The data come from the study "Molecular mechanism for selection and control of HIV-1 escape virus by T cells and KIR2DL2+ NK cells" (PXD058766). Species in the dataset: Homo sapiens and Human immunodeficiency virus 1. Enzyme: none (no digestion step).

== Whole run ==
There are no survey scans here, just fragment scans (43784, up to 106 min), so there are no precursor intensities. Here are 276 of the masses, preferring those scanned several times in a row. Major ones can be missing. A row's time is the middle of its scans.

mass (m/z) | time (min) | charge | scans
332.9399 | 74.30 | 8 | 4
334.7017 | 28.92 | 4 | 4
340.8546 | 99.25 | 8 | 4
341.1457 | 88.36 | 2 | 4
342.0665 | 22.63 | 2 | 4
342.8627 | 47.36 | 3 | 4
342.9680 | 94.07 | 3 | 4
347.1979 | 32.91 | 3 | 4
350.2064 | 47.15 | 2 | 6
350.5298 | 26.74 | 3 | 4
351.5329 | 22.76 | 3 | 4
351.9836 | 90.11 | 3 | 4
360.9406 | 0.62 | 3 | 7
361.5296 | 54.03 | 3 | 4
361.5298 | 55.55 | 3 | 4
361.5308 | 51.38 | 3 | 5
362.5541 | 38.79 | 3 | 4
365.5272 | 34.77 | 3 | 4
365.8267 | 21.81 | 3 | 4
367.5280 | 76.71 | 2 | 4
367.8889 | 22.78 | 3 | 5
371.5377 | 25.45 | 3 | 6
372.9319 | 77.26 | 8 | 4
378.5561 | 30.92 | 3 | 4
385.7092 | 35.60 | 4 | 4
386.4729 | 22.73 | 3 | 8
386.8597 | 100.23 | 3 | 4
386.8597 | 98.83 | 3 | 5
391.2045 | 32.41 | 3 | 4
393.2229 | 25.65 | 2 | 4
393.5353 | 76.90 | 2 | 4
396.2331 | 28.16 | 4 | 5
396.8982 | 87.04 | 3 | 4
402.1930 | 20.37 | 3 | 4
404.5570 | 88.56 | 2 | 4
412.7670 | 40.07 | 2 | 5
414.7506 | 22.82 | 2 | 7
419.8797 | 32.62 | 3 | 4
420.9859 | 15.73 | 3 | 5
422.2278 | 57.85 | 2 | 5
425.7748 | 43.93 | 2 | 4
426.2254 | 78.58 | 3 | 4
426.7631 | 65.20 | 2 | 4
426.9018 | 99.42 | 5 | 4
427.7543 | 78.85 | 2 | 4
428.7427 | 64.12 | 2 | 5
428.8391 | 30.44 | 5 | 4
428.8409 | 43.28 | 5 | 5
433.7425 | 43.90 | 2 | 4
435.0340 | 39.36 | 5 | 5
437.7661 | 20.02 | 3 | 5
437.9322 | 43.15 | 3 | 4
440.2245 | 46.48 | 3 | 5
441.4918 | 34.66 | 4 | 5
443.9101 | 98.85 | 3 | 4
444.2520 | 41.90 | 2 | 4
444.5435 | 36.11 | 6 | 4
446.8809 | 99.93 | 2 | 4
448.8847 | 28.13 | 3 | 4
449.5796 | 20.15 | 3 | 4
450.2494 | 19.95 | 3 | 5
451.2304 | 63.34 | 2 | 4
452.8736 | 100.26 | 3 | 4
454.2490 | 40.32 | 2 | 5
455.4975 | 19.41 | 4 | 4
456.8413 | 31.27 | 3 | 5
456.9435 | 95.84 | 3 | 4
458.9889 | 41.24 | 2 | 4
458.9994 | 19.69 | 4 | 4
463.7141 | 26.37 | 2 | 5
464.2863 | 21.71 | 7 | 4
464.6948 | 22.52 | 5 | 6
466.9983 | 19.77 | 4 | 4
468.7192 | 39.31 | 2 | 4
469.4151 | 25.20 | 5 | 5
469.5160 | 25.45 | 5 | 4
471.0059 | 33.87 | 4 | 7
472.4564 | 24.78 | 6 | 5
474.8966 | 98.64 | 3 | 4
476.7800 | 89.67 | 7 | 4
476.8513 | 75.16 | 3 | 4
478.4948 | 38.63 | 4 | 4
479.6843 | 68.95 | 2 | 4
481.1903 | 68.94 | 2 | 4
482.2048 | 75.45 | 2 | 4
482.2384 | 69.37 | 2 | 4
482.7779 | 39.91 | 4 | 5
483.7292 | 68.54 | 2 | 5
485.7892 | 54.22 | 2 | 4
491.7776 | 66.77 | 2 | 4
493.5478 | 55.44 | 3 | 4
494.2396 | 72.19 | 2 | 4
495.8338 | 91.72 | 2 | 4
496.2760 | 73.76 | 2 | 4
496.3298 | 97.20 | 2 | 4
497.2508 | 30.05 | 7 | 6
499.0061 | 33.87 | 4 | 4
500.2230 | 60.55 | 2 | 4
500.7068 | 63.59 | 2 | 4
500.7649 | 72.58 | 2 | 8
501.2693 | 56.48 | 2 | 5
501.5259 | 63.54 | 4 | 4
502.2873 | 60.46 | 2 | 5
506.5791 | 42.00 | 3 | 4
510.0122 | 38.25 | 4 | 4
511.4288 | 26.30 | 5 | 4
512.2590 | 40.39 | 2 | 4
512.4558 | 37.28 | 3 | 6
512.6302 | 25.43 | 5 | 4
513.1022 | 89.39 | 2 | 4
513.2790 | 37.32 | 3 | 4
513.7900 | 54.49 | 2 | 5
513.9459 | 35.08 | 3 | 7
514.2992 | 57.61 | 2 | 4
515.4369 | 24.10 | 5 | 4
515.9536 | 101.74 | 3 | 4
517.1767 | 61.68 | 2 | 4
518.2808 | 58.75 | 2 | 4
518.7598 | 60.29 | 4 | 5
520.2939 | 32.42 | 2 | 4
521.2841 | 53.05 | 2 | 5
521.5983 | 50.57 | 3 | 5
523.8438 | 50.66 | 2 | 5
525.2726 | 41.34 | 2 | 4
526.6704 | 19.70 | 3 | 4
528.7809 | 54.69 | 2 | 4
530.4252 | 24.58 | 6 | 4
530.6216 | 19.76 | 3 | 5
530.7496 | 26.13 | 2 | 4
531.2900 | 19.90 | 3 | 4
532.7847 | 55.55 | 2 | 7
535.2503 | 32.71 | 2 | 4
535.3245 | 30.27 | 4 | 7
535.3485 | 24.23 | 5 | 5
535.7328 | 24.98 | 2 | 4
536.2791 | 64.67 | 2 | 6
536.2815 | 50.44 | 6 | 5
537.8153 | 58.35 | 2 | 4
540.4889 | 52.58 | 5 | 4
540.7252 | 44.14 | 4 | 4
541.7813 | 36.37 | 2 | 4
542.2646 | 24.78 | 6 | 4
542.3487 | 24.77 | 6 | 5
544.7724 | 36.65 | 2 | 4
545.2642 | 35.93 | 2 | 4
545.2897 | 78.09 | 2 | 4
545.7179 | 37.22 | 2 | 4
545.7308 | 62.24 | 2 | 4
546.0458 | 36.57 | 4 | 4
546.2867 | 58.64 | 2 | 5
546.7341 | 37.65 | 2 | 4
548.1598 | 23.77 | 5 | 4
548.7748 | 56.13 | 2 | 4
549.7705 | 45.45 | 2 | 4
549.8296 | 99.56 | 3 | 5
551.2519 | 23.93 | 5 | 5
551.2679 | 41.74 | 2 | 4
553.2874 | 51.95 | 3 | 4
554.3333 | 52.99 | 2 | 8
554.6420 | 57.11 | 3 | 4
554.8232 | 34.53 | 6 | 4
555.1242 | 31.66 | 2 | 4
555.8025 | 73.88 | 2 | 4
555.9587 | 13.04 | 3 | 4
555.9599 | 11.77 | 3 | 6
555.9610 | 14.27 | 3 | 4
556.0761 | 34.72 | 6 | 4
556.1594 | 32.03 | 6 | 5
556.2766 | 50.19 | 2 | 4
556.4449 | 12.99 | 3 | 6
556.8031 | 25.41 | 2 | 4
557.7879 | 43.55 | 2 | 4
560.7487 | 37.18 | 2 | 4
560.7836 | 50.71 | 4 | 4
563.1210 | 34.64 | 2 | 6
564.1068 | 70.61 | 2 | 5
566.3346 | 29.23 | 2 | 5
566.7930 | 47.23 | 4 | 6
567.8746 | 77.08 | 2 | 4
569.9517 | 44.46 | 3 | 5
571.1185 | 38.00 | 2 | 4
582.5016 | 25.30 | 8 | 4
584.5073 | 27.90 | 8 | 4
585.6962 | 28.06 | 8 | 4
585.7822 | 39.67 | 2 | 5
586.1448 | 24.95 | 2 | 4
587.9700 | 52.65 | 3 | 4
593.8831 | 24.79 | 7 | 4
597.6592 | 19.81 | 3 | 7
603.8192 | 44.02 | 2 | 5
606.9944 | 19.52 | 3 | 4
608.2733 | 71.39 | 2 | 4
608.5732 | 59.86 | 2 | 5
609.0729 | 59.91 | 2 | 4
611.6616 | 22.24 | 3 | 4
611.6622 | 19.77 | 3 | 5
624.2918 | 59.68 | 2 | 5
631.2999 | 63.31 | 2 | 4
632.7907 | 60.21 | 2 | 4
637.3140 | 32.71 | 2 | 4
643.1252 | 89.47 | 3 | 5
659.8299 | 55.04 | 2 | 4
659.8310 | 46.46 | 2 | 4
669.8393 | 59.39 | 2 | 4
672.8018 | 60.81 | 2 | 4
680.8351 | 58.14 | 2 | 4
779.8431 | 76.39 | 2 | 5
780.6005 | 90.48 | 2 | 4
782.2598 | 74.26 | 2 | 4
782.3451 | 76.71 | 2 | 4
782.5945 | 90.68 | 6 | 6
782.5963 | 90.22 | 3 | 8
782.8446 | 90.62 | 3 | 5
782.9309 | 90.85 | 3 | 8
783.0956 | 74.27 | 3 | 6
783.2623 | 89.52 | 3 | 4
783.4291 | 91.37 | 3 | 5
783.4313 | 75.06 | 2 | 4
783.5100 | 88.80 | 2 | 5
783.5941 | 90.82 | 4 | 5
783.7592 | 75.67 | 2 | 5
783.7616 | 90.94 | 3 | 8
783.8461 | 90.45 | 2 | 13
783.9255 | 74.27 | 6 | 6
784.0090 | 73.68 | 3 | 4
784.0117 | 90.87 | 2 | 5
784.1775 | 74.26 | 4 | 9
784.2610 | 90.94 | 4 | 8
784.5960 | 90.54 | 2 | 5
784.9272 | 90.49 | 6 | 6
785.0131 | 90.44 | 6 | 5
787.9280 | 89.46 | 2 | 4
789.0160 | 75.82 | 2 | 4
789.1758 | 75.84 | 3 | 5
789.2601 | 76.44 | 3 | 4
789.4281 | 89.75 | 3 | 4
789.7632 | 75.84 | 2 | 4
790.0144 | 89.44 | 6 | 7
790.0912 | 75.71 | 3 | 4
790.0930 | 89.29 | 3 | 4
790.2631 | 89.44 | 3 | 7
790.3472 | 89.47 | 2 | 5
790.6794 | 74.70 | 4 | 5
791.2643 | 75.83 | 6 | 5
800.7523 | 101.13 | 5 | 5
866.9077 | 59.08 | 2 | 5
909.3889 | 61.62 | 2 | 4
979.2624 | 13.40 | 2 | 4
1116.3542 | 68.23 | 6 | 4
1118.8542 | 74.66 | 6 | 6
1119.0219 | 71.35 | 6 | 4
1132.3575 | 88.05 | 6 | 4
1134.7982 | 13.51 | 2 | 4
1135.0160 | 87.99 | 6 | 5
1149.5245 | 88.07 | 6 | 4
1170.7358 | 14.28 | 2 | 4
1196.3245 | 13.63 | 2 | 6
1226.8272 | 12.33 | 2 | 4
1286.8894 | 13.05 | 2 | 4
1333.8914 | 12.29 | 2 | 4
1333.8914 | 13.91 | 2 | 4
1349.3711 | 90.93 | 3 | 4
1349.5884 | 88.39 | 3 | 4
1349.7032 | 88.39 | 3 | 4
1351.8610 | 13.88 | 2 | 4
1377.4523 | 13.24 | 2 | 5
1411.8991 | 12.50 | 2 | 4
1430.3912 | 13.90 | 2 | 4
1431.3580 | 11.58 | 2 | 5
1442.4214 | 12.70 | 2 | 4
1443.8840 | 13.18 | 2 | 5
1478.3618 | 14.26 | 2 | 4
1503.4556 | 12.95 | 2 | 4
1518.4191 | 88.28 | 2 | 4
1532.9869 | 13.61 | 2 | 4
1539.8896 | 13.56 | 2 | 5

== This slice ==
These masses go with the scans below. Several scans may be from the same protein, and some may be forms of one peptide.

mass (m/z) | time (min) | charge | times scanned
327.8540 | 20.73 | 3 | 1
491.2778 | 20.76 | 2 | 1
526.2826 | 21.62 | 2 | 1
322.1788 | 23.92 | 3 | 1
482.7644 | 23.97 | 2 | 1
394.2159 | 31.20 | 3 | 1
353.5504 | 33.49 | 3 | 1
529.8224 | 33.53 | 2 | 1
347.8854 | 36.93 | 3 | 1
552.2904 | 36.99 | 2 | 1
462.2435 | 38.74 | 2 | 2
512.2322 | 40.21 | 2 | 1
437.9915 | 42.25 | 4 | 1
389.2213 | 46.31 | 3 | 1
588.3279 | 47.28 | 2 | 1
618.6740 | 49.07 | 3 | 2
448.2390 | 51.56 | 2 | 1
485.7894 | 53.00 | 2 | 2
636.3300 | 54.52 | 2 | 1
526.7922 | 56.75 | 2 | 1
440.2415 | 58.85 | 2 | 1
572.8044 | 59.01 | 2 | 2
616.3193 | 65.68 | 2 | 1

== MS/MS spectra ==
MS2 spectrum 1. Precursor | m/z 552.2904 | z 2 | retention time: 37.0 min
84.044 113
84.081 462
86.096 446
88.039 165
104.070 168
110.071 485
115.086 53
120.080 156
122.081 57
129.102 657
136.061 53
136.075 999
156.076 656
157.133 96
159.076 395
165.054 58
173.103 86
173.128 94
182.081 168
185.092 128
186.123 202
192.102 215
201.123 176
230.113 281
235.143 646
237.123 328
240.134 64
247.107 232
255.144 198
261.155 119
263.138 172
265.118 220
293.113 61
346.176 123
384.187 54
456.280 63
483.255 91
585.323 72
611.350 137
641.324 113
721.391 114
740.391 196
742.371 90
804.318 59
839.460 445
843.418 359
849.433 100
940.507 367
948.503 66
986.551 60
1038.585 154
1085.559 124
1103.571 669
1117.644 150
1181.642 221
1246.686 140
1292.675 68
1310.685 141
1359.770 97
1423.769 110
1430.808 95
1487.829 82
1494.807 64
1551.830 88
Fragment ions:
- 156.076: y1
- 255.144: y2
- 384.187: y3
- 483.255: y4
- 611.350: y5
- 740.391: y6
- 839.460: y7
- 940.507: y8
- 265.118: b2
- 849.433: b7
- 948.503: b8
- 247.107: b2-18
- 346.176: b3-18
- 237.123: a2
- 1103.571: precursor
- 456.280: int VEKV
- 84.044: E-18 immonium
- 84.081: K-17 immonium
- 110.071: H immonium
- 136.075: Y immonium
Proposed peptides:
#1 YTVEKVEVH (0.99)
Source protein: HAUS augmin-like complex subunit 4 (HAUS4, Q9H6D7)

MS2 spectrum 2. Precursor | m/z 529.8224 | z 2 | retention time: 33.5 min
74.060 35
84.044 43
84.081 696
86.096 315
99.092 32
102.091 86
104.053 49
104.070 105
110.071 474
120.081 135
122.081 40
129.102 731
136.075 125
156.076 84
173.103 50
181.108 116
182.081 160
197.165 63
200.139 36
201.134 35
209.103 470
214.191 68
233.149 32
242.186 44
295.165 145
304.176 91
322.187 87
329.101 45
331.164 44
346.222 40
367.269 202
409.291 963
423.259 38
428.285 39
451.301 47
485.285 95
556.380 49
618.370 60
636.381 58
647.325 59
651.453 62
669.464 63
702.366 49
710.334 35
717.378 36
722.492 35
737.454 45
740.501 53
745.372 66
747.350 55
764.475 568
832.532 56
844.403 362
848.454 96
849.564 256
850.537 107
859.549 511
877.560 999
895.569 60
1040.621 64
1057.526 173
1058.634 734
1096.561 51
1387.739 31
Fragment ions:
- 182.081: y1
- 295.165: y2
- 423.259: y3
- 737.454: y6
- 850.537: y7
- 209.103: b2
- 322.187: b3
- 636.381: b6
- 764.475: b7
- 877.560: b8
- 832.532: y7-18
- 304.176: b3-18
- 618.370: b6-18
- 859.549: b8-18
- 181.108: a2
- 849.564: a8
- 1058.634: precursor
- 214.191: int IK-28
- 242.186: int IK
- 428.285: int IKSV
- 84.081: K-17 immonium
- 86.096: L/I immonium
- 110.071: H immonium
- 136.075: Y immonium
Proposed peptides:
#1 HAIKSVKIY (0.99)
Source protein: Coatomer subunit beta (COPB1, P53618)

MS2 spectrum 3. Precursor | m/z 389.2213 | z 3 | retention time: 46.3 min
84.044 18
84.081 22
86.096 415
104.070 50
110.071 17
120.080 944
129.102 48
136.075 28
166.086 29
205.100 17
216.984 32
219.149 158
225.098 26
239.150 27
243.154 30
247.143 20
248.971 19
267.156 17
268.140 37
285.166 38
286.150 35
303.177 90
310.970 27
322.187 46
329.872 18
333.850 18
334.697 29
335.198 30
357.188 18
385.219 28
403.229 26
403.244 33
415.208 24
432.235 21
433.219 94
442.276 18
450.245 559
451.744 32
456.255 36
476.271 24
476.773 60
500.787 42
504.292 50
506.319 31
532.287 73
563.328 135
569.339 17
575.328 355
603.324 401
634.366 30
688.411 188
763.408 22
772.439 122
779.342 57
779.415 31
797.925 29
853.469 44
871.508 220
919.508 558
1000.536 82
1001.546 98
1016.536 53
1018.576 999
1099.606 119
Fragment ions:
- 166.086: y1
- 322.187: y2
- 450.245: y3
- 563.328: y4
- 634.366: y5
- 763.408: y6
- 919.508: y7
- 1018.576: y8
- 247.143: b2
- 403.244: b3
- 532.287: b4
- 603.324: b5
- 500.787: b8^2
- 432.235: y3-18
- 433.219: y3-17
- 451.744: y7-17^2
- 1001.546: y8-17
- 219.149: a2
- 504.292: a4
- 575.328: a5
- 268.140: int RE-18
- 285.166: int QR
- 286.150: int RE
- 357.188: int REA
- 385.219: int VRE
- 456.255: int VREA
- 84.044: E-18 immonium
- 86.096: L/I immonium
- 120.080: F immonium
Proposed peptides:
#1 FVREAIQRF (0.99)
Source protein: Coatomer subunit beta (COPB1, P53618)

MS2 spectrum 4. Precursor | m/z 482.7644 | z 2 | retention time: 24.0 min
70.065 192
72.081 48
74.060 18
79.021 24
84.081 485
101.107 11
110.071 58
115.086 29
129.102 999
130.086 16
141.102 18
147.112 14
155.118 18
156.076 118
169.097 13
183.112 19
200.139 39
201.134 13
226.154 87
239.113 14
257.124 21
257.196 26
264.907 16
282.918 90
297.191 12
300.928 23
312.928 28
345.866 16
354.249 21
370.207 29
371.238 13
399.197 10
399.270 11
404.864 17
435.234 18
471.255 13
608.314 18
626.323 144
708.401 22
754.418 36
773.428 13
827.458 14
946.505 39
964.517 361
Fragment ions:
- 156.076: y1
- 257.124: y2
- 626.323: y6
- 754.418: y7
- 708.401: b7
- 239.113: y2-18
- 608.314: y6-18
- 183.112: a2
- 964.517: precursor
- 370.207: int KPSG
- 471.255: int PSGKT
- 70.065: P immonium
- 72.081: V immonium
- 74.060: T immonium
- 84.081: K-17 immonium
- 101.107: K immonium
- 110.071: H immonium
Proposed peptides:
#1 [-17.0265]-QVKPSGKTH (0.99)
Source protein: Treacle protein (TCOF1, Q13428)

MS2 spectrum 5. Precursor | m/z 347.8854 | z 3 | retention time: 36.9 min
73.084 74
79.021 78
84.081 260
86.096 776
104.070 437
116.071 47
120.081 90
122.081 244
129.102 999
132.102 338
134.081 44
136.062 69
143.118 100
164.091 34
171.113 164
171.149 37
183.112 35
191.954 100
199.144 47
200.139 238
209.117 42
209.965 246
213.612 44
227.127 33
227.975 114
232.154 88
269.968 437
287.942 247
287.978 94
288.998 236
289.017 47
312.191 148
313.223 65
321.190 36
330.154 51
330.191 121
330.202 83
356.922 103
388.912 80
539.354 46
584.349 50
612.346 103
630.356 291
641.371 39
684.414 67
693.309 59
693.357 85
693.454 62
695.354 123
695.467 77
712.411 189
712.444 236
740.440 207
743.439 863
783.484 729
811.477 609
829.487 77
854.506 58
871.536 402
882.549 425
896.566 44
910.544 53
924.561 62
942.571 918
Fragment ions:
- 132.102: y1
- 630.356: y5
- 743.439: y6
- 871.536: y7
- 942.571: y8
- 171.113: b2
- 811.477: b7
- 910.544: b8
- 612.346: y5-18
- 854.506: y7-17
- 924.561: y8-18
- 143.118: a2
- 783.484: a7
- 882.549: a8
- 313.223: int AKI
- 84.081: K-17 immonium
- 86.096: L/I immonium
Proposed peptides:
#1 VAKINREVL (0.95)
Source protein: Mitochondrial-processing peptidase subunit alpha (PMPCA, Q10713)

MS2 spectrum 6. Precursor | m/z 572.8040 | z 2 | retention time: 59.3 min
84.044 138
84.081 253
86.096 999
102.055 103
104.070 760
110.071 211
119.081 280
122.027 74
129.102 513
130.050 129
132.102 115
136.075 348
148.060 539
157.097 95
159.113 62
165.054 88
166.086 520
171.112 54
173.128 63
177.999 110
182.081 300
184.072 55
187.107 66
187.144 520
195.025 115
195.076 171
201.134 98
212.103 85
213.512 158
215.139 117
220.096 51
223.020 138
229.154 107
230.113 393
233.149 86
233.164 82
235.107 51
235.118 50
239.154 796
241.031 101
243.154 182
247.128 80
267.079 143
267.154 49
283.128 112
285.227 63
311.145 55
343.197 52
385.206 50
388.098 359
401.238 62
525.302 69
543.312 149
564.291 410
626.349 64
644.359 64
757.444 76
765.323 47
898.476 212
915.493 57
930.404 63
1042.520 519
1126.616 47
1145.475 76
Fragment ions:
- 148.060: y1
- 247.128: y2
- 915.493: y8
- 230.113: b2
- 343.197: b3
- 898.476: b8
- 130.050: y1-18
- 212.103: b2-18
- 564.291: precursor-17^2
- 84.044: E-18 immonium
- 86.096: L/I immonium
- 102.055: E immonium
- 110.071: H immonium
Proposed peptides:
#1 TQLFHTIGVE (0.90)
Source protein: Ras-related protein Rab-9A (RAB9A, P51151)

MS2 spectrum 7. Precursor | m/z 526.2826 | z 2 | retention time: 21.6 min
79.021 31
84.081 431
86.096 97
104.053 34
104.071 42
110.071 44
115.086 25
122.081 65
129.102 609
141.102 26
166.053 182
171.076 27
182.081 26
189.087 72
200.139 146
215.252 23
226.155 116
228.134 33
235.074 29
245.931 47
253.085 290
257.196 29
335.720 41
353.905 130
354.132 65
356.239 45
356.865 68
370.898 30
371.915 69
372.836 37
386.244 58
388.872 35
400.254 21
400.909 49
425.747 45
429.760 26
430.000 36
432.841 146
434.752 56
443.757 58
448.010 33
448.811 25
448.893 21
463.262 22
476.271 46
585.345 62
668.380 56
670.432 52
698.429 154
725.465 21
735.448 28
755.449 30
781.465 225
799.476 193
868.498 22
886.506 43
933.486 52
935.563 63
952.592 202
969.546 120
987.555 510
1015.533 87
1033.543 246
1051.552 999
Fragment ions:
- 166.053: y1
- 253.085: y2
- 354.132: y3
- 356.239: b3
- 585.345: b5
- 698.429: b6
- 799.476: b7
- 886.506: b8
- 443.757: b8^2
- 189.087: y2-64
- 235.074: y2-18
- 781.465: b7-18
- 868.498: b8-18
- 434.752: b8-18^2
- 670.432: a6
- 1051.552: precursor
- 84.081: K-17 immonium
- 86.096: L/I immonium
- 104.053: M immonium
Proposed peptides:
#1 RAKTQLTSM[+15.9949] (0.99)
Source protein: Mitochondrial-processing peptidase subunit alpha (PMPCA, Q10713)

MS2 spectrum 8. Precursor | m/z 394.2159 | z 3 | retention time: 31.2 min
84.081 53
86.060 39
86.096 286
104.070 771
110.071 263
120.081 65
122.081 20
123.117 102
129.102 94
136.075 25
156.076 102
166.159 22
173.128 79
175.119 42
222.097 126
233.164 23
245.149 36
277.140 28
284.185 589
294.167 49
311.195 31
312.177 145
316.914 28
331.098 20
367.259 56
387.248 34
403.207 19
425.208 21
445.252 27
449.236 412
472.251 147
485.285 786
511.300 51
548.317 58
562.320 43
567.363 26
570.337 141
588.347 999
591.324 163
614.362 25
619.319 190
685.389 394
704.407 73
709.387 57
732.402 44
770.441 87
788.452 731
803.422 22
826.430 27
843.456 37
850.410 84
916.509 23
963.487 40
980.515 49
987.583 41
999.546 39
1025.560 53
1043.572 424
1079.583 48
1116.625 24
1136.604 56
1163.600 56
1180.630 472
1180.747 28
Fragment ions:
- 156.076: y1
- 312.177: y2
- 449.236: y3
- 562.320: y4
- 709.387: y5
- 980.515: y7
- 1079.583: y8
- 472.251: b4
- 619.319: b5
- 732.402: b6
- 1025.560: b8
- 294.167: y2-18
- 963.487: y7-17
- 173.128: a2
- 591.324: a5
- 704.407: a6
- 1180.630: precursor
- 86.096: L/I immonium
- 110.071: H immonium
- 120.081: F immonium
Proposed peptides:
#1 TVRDFIHRH (0.99)
Source protein: Splicing regulator SDE2 (SDE2, Q6IQ49)

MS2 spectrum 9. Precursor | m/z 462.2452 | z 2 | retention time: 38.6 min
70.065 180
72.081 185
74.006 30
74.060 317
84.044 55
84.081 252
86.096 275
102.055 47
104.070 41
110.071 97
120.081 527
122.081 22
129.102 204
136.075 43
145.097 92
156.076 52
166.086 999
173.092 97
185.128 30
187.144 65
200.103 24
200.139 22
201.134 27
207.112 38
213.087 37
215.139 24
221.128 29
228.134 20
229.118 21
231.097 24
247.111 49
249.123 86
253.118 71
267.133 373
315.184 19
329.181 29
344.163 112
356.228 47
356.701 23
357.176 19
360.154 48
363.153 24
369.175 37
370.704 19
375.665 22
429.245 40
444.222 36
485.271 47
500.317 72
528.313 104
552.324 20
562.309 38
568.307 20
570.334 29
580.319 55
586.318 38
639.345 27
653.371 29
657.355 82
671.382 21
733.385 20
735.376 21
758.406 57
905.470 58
Fragment ions:
- 166.086: y1
- 267.133: y2
- 173.092: b2
- 429.245: b5
- 528.313: b6
- 657.355: b7
- 329.181: b7^2
- 758.406: b8
- 249.123: y2-18
- 733.385: y7-18
- 639.345: b7-18
- 74.060: a1
- 145.097: a2
- 500.317: a6
- 200.139: int AK
- 213.087: int ET-18
- 228.134: int GAV
- 229.118: int VE
- 231.097: int ET
- 356.228: int KGAV
- 357.176: int GAVE
- 72.081: V immonium
- 84.044: E-18 immonium
- 84.081: K-17 immonium
- 102.055: E immonium
- 120.081: F immonium
Proposed peptides:
#1 TAKGAVETF (0.99)
Source protein: Integrator complex subunit 6 (INTS6, Q9UL03)

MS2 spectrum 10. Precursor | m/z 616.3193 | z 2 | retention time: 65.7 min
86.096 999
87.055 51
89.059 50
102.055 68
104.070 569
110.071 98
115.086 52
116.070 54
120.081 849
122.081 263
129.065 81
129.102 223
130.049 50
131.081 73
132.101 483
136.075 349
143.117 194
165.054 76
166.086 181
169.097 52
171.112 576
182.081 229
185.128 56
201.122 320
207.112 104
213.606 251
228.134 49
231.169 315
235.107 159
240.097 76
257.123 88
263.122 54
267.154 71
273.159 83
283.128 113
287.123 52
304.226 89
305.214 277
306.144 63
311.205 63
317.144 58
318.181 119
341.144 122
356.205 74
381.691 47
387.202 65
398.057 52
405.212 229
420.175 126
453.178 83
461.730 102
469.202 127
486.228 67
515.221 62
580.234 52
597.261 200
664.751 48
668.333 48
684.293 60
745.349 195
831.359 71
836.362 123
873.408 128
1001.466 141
Fragment ions:
- 132.101: y1
- 231.169: y2
- 171.112: b2
- 318.181: b3
- 405.212: b4
- 745.349: b7
- 873.408: b8
- 1001.466: b9
- 387.202: b4-18
- 143.117: a2
- 207.112: int FS-28
- 228.134: int QV
- 235.107: int FS
- 257.123: int QQ
- 306.144: int AFS
- 341.144: int PDQ
- 469.202: int PDQQ
- 597.261: int PDQQQ
- 86.096: L/I immonium
- 120.081: F immonium
Proposed peptides:
#1 VAFSPDQQQVL (0.98)
Source protein: WD repeat-containing protein 90 (WDR90, Q96KV7)

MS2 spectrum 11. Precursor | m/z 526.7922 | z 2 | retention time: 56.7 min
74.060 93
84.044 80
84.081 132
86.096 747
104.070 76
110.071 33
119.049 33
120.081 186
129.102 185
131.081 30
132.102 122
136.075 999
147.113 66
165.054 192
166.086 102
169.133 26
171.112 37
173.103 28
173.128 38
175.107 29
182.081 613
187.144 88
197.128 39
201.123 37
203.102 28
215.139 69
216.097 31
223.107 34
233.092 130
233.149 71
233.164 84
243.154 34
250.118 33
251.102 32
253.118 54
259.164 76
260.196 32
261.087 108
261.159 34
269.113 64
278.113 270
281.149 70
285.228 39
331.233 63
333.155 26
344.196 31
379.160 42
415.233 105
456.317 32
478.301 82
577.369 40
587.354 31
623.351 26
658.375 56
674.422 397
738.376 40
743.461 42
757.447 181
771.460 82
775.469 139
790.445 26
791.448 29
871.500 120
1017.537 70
Fragment ions:
- 147.113: y1
- 260.196: y2
- 331.233: y3
- 478.301: y4
- 577.369: y5
- 674.422: y6
- 775.469: y7
- 278.113: b2
- 379.160: b3
- 129.102: y1-18
- 871.500: y8-18
- 261.087: b2-17
- 250.118: a2
- 169.133: int PV-28
- 197.128: int PV
- 216.097: int NT
- 344.196: int PVF
- 415.233: int PVFA
- 74.060: T immonium
- 84.081: K-17 immonium
- 86.096: L/I immonium
- 120.081: F immonium
- 136.075: Y immonium
Proposed peptides:
#1 YNTPVFAIK (0.99)
Source protein: Polyprotein (U3H0I8, HIV-1 M:C)

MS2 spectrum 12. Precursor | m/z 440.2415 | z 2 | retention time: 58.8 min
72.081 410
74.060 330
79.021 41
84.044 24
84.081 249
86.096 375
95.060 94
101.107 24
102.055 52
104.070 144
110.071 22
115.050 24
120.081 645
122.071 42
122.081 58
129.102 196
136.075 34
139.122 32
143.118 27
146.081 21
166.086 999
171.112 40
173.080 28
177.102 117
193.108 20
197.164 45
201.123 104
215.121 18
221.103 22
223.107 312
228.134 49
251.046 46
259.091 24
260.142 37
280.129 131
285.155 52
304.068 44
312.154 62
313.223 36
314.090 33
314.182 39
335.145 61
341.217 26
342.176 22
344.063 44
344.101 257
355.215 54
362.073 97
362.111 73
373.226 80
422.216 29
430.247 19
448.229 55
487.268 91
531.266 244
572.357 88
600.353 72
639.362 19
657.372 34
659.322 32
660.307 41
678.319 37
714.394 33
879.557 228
Fragment ions:
- 166.086: y1
- 223.107: y2
- 280.129: y3
- 260.142: b2
- 373.226: b3
- 430.247: b4
- 487.268: b5
- 600.353: b6
- 657.372: b7
- 714.394: b8
- 355.215: b3-18
- 639.362: b7-18
- 101.107: a1
- 572.357: a6
- 115.050: int GG
- 143.118: int IG-28
- 171.112: int IG
- 228.134: int IGG
- 285.155: int GGIG
- 341.217: int IGGI
- 84.081: K-17 immonium
- 86.096: L/I immonium
- 120.081: F immonium
Proposed peptides:
#1 KMIGGIGGF (0.99)
Source protein: Polyprotein (U3H0I8, HIV-1 M:C)

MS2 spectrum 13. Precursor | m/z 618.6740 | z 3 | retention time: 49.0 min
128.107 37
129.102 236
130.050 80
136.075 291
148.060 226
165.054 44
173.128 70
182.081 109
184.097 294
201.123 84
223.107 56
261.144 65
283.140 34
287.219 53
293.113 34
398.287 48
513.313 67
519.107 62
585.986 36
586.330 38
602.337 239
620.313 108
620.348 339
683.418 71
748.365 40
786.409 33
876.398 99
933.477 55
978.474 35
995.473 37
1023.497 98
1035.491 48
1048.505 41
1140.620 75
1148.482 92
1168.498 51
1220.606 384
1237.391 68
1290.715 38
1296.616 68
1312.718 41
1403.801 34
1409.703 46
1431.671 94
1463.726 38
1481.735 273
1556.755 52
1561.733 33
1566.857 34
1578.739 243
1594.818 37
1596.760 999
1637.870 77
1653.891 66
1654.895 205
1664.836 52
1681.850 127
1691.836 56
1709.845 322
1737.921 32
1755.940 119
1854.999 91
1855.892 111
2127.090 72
Fragment ions:
- 586.330: y5
- 786.409: y7
- 933.477: y8
- 1290.715: y11
- 1403.801: y12
- 1566.857: y13
- 1653.891: y14
- 201.123: b2
- 1737.921: y15-17
- 173.128: a2
- 136.075: Y immonium
Proposed peptides:
#1 VTSYLTKKFAELRSPN (0.90)
Source protein: Cytosolic non-specific dipeptidase (CNDP2, Q96KP4)

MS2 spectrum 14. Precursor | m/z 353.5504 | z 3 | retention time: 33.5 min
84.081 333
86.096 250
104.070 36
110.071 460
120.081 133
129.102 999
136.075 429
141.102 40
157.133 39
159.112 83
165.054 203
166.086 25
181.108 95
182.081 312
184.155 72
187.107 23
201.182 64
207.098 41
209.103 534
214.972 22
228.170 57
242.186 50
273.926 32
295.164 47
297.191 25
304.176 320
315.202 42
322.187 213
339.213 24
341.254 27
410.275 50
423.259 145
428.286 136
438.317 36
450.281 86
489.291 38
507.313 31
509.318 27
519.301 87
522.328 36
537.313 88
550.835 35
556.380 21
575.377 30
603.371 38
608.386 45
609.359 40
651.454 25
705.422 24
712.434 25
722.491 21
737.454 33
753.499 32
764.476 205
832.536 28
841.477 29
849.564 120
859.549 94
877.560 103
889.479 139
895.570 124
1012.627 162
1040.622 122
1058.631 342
The same neutral mass as scan 2, in a different charge state and at about the same time. Shared peaks include scan 2's b2, b3, b7, b8, y1, y2, y3 and y6.
Fragment ions:
- 182.081: y1
- 295.164: y2
- 423.259: y3
- 522.328: y4
- 609.359: y5
- 737.454: y6
- 209.103: b2
- 322.187: b3
- 450.281: b4
- 537.313: b5
- 764.476: b7
- 877.560: b8
- 304.176: b3-18
- 519.301: b5-18
- 859.549: b8-18
- 181.108: a2
- 509.318: a5
- 849.564: a8
- 1058.631: precursor
- 159.112: int SV-28
- 187.107: int SV
- 228.170: int VK
- 242.186: int IK
- 297.191: int KSV-18
- 315.202: int KSV
- 341.254: int VKI
- 428.286: int IKSV
- 84.081: K-17 immonium
- 86.096: L/I immonium
- 110.071: H immonium
- 136.075: Y immonium
Proposed peptides:
#1 HAIKSVKIY (0.99)
Source protein: Coatomer subunit beta (COPB1, P53618)

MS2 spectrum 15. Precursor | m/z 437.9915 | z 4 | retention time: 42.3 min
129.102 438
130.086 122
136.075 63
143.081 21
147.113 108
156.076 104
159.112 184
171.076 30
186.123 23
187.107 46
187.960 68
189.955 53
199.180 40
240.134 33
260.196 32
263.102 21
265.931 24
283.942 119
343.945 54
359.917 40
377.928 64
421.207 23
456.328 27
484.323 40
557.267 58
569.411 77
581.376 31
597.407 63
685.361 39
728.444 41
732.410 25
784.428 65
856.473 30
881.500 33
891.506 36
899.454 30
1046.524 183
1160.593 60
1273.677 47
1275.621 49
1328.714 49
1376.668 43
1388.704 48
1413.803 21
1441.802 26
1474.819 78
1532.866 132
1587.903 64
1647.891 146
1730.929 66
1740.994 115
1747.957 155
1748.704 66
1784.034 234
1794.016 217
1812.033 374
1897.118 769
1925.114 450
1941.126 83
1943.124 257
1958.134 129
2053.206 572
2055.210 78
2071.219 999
Fragment ions:
- 147.113: y1
- 260.196: y2
- 581.376: y5
- 728.444: y6
- 891.506: y7
- 1532.866: y13
- 1647.891: y14
- 1376.668: b12
- 129.102: y1-18
- 130.086: y1-17
- 421.207: b8-17^2
- 136.075: Y immonium
Proposed peptides:
#1 TDNRVSGKYFAHIIK (0.90)
Source protein: AMP deaminase 2 (AMPD2, Q01433)

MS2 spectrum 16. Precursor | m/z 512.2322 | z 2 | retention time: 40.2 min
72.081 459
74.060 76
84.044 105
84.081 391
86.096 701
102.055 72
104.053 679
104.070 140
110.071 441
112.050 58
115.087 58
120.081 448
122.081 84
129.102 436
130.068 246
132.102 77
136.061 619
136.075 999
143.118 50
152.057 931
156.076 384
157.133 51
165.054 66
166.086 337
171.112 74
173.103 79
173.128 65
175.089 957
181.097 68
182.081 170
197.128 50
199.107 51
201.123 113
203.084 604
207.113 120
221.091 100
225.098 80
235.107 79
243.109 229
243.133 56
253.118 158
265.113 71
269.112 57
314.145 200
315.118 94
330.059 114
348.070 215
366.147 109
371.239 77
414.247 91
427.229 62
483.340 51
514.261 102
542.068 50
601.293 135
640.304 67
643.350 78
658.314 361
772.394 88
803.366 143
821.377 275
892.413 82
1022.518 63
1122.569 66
Fragment ions:
- 156.076: y1
- 243.109: y2
- 314.145: y3
- 427.229: y4
- 514.261: y5
- 601.293: y6
- 658.314: y7
- 821.377: y8
- 892.413: y9
- 203.084: b2
- 366.147: b3
- 225.098: y2-18
- 640.304: y7-18
- 803.366: y8-18
- 175.089: a2
- 173.128: int SI-28
- 201.123: int SI
- 207.113: int AY-28
- 221.091: int YG
- 235.107: int AY
- 86.096: L/I immonium
- 104.053: M immonium
- 110.071: H immonium
- 136.075: Y immonium
Proposed peptides:
#1 MAYGSSIASH (0.99)
Source protein: Protein YIF1A (YIF1A, O95070)

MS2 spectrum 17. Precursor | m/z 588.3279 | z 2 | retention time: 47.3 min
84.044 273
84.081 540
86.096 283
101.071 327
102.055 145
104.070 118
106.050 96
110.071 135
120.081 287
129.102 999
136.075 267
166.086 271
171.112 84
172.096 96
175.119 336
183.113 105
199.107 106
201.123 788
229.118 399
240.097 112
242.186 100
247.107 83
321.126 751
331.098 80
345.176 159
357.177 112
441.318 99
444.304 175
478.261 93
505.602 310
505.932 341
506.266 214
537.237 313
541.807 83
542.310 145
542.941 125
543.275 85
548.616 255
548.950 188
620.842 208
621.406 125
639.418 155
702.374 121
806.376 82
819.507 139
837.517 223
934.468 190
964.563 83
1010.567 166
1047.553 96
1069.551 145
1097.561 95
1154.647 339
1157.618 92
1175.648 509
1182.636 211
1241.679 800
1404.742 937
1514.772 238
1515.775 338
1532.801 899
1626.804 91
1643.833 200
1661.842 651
Fragment ions:
- 166.086: y1
- 806.376: y6
- 934.468: y7
- 1047.553: y8
- 242.186: b2
- 1010.567: b8
- 1175.648: precursor
- 84.081: K-17 immonium
- 86.096: L/I immonium
- 110.071: H immonium
- 120.081: F immonium
Proposed peptides:
#1 KIKHRPFCF (0.60)
Source protein: Chemokine-like factor (CKLF, Q9UBR5), if the peptide is right

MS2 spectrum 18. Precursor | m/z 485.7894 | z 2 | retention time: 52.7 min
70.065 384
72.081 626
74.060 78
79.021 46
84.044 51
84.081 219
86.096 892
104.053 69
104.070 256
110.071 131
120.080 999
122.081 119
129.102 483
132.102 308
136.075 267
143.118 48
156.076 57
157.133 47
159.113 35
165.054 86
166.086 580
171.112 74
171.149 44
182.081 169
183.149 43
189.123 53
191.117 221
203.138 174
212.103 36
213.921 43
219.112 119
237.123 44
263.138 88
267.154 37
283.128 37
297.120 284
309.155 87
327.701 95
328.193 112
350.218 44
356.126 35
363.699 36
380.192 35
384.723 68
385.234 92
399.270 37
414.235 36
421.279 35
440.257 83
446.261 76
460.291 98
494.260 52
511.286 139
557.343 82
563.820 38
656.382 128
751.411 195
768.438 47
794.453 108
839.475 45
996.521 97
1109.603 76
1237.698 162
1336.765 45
Fragment ions:
- 132.102: y1
- 203.138: y2
- 414.235: y4
- 511.286: y5
- 219.112: b2
- 460.291: b4
- 557.343: b5
- 327.701: b6^2
- 768.438: b7
- 384.723: b7^2
- 839.475: b8
- 494.260: y5-17
- 751.411: b7-17
- 191.117: a2
- 212.103: int PN
- 309.155: int PPN
- 380.192: int PPNA
- 70.065: P immonium
- 84.081: K-17 immonium
- 86.096: L/I immonium
- 120.080: F immonium
Proposed peptides:
#1 FAKLPPNAL (0.99)
Source protein: Enoyl-CoA delta isomerase 2 (ECI2, O75521)

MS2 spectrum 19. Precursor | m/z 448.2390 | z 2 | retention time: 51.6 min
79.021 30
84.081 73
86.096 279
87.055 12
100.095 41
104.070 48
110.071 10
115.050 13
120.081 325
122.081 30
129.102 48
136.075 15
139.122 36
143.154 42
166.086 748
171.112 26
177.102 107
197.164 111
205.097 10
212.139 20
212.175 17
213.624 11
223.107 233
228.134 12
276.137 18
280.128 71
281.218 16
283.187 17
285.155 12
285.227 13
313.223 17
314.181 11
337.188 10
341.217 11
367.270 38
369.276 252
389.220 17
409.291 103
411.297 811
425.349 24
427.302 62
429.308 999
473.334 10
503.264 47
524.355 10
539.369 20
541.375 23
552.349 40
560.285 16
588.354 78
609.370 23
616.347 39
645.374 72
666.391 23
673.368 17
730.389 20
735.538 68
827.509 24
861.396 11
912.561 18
Against scan 12, the neutral mass is about 16.00 Da heavier. Recurring here: scan 12's y1, y2 and y3. Moved by the same mass: that scan's b2 to 276.137, b3 to 389.220, b5 to 503.264, b6 to 616.347, b7 to 673.368.
Fragment ions:
- 166.086: y1
- 223.107: y2
- 280.128: y3
- 276.137: b2
- 389.220: b3
- 503.264: b5
- 616.347: b6
- 673.368: b7
- 337.188: b7^2
- 730.389: b8
- 205.097: y2-18
- 212.139: b2-64
- 552.349: b6-64
- 609.370: b7-64
- 666.391: b8-64
- 588.354: a6
- 645.374: a7
- 228.134: int IGG
- 285.155: int GGIG
- 341.217: int IGGI
- 84.081: K-17 immonium
- 86.096: L/I immonium
- 120.081: F immonium
Proposed peptides:
#1 KM[+15.9949]IGGIGGF (0.99)
Source protein: Polyprotein (U3H0I8, HIV-1 M:C)

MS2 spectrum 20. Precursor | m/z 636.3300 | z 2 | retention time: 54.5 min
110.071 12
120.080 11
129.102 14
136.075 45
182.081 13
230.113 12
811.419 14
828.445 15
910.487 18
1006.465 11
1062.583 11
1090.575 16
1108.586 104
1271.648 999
Fragment ions:
- 182.081: y1
- 828.445: b7
- 1090.575: b9
- 811.419: b7-17
- 910.487: b8-17
- 1062.583: a9
- 1271.648: precursor
- 136.075: Y immonium
Proposed peptides:
#1 [-17.0265]-QVARAYRVYY (0.60)
Source protein: Protein SCO1 homolog, mitochondrial (SCO1, O75880), if the peptide is right

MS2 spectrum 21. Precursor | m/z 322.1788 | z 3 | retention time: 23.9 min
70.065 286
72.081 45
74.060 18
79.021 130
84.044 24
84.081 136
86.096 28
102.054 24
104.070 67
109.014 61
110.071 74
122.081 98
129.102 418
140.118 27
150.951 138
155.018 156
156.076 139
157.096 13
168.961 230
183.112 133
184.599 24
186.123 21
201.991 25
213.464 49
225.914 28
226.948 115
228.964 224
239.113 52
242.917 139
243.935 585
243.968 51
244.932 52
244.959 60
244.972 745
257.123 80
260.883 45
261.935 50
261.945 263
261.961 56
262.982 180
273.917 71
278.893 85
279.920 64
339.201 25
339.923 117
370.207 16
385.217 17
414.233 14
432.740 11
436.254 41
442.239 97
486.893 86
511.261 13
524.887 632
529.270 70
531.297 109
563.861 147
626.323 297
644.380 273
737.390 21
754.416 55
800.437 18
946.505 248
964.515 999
Same neutral mass as scan 4, at another charge and at about the same time. Recurring here: scan 4's y1, y2, y6 and y7.
Fragment ions:
- 156.076: y1
- 257.123: y2
- 385.217: y3
- 442.239: y4
- 529.270: y5
- 626.323: y6
- 754.416: y7
- 339.201: b3
- 436.254: b4
- 239.113: y2-18
- 184.599: y3-17^2
- 511.261: y5-18
- 737.390: y7-17
- 84.044: a1
- 183.112: a2
- 964.515: precursor
- 70.065: P immonium
- 72.081: V immonium
- 74.060: T immonium
- 84.081: K-17 immonium
- 110.071: H immonium
Proposed peptides:
#1 [-17.0265]-QVKPSGKTH (0.99)
Source protein: Treacle protein (TCOF1, Q13428)

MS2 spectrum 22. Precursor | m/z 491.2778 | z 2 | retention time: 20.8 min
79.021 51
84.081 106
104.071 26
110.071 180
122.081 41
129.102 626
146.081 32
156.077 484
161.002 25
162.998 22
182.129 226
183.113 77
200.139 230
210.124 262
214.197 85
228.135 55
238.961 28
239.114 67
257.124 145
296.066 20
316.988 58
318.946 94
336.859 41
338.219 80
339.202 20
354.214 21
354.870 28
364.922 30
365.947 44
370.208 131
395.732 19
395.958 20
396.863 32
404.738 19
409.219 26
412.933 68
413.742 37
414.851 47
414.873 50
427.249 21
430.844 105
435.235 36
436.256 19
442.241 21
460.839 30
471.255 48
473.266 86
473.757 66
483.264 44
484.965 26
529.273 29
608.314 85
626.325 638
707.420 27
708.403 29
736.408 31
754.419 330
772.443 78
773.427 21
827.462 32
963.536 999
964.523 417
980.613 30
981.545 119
Compared with scan 21, this peptide measures about 17.03 Da heavier. Recurring here: scan 21's y1, y2, y4, y5, y6 and y7.
Fragment ions:
- 156.077: y1
- 257.124: y2
- 442.241: y4
- 529.273: y5
- 626.325: y6
- 754.419: y7
- 427.249: y8^2
- 228.135: b2
- 413.742: b8^2
- 239.114: y2-18
- 608.314: y6-18
- 736.408: y7-18
- 210.124: b2-18
- 338.219: b3-18
- 339.202: b3-17
- 436.256: b4-17
- 707.420: b7-18
- 708.403: b7-17
- 354.214: b7-18^2
- 404.738: b8-18^2
- 200.139: a2
- 981.545: precursor
- 370.208: int KPSG
- 471.255: int PSGKT
- 84.081: K-17 immonium
- 110.071: H immonium
Proposed peptides:
#1 QVKPSGKTH (0.99)
Source protein: Treacle protein (TCOF1, Q13428)

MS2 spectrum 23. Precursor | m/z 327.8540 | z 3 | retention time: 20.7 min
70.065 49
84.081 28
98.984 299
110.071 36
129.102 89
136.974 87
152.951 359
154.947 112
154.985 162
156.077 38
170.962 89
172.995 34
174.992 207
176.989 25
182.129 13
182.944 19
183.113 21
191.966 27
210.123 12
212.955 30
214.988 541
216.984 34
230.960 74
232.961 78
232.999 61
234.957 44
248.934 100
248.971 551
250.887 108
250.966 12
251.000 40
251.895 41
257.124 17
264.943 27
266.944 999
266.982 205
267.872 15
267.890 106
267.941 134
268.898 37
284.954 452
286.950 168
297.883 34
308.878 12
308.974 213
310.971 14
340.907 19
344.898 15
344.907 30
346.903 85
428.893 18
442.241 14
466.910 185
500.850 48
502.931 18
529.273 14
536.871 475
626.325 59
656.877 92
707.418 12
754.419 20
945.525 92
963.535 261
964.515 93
The same neutral mass as scan 22, in a different charge state and at about the same time. The peaks in common include scan 22's y1, y2, y4, y5, y6 and y7.
Fragment ions:
- 156.077: y1
- 257.124: y2
- 442.241: y4
- 529.273: y5
- 626.325: y6
- 754.419: y7
- 210.123: b2-18
- 707.418: b7-18
- 70.065: P immonium
- 84.081: K-17 immonium
- 110.071: H immonium
Proposed peptides:
#1 QVKPSGKTH (0.90)
Source protein: Treacle protein (TCOF1, Q13428)

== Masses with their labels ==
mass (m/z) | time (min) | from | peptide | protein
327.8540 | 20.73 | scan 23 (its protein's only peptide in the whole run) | QVKPSGKTH | TCOF1 (rests on one peptide)
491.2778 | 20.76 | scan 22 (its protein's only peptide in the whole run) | QVKPSGKTH | TCOF1 (rests on one peptide)
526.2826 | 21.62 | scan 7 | RAKTQLTSM[+15.9949] | PMPCA
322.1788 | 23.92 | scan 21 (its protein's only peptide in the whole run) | [-17.0265]-QVKPSGKTH | TCOF1 (rests on one peptide)
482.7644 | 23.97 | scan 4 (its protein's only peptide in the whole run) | [-17.0265]-QVKPSGKTH | TCOF1 (rests on one peptide)
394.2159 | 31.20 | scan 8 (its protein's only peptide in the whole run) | TVRDFIHRH | SDE2 (rests on one peptide)
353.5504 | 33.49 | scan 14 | HAIKSVKIY | COPB1
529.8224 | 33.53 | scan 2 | HAIKSVKIY | COPB1
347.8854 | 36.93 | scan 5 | VAKINREVL | PMPCA
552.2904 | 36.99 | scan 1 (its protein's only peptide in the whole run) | YTVEKVEVH | HAUS4 (rests on one peptide)
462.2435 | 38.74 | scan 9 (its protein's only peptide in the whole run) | TAKGAVETF | INTS6 (rests on one peptide)
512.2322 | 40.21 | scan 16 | MAYGSSIASH | YIF1A
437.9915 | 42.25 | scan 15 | TDNRVSGKYFAHIIK | AMPD2
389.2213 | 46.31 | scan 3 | FVREAIQRF | COPB1
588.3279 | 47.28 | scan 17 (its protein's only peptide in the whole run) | KIKHRPFCF (uncertain) | CKLF, if the peptide is right (rests on one peptide)
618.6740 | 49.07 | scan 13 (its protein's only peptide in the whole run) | VTSYLTKKFAELRSPN | CNDP2 (rests on one peptide)
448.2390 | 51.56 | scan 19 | KM[+15.9949]IGGIGGF | Polyprotein (U3H0I8)
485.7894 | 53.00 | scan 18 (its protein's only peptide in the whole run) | FAKLPPNAL | ECI2 (rests on one peptide)
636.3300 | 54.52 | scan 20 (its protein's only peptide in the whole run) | [-17.0265]-QVARAYRVYY (uncertain) | SCO1, if the peptide is right (rests on one peptide)
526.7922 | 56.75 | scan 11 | YNTPVFAIK | Polyprotein (U3H0I8)
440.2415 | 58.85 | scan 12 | KMIGGIGGF | Polyprotein (U3H0I8)
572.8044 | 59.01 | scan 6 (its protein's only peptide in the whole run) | TQLFHTIGVE | RAB9A (rests on one peptide)
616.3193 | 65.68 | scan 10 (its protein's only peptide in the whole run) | VAFSPDQQQVL | WDR90 (rests on one peptide)

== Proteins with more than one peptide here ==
- Scans 2, 3 and 14: 2 peptides of Coatomer subunit beta (COPB1, P53618). These scans cover residues 423-431 and 447-455 of its 953 residues.
- Scans 5 and 7: 2 peptides of Mitochondrial-processing peptidase subunit alpha (PMPCA, Q10713). These scans cover residues 230-238 and 426-434 of its 525 residues.
- Scans 11, 12 and 19: 2 peptides of Polyprotein (U3H0I8, HIV-1 M:C). These scans cover residues 45-53 and 155-163 of its 373 residues.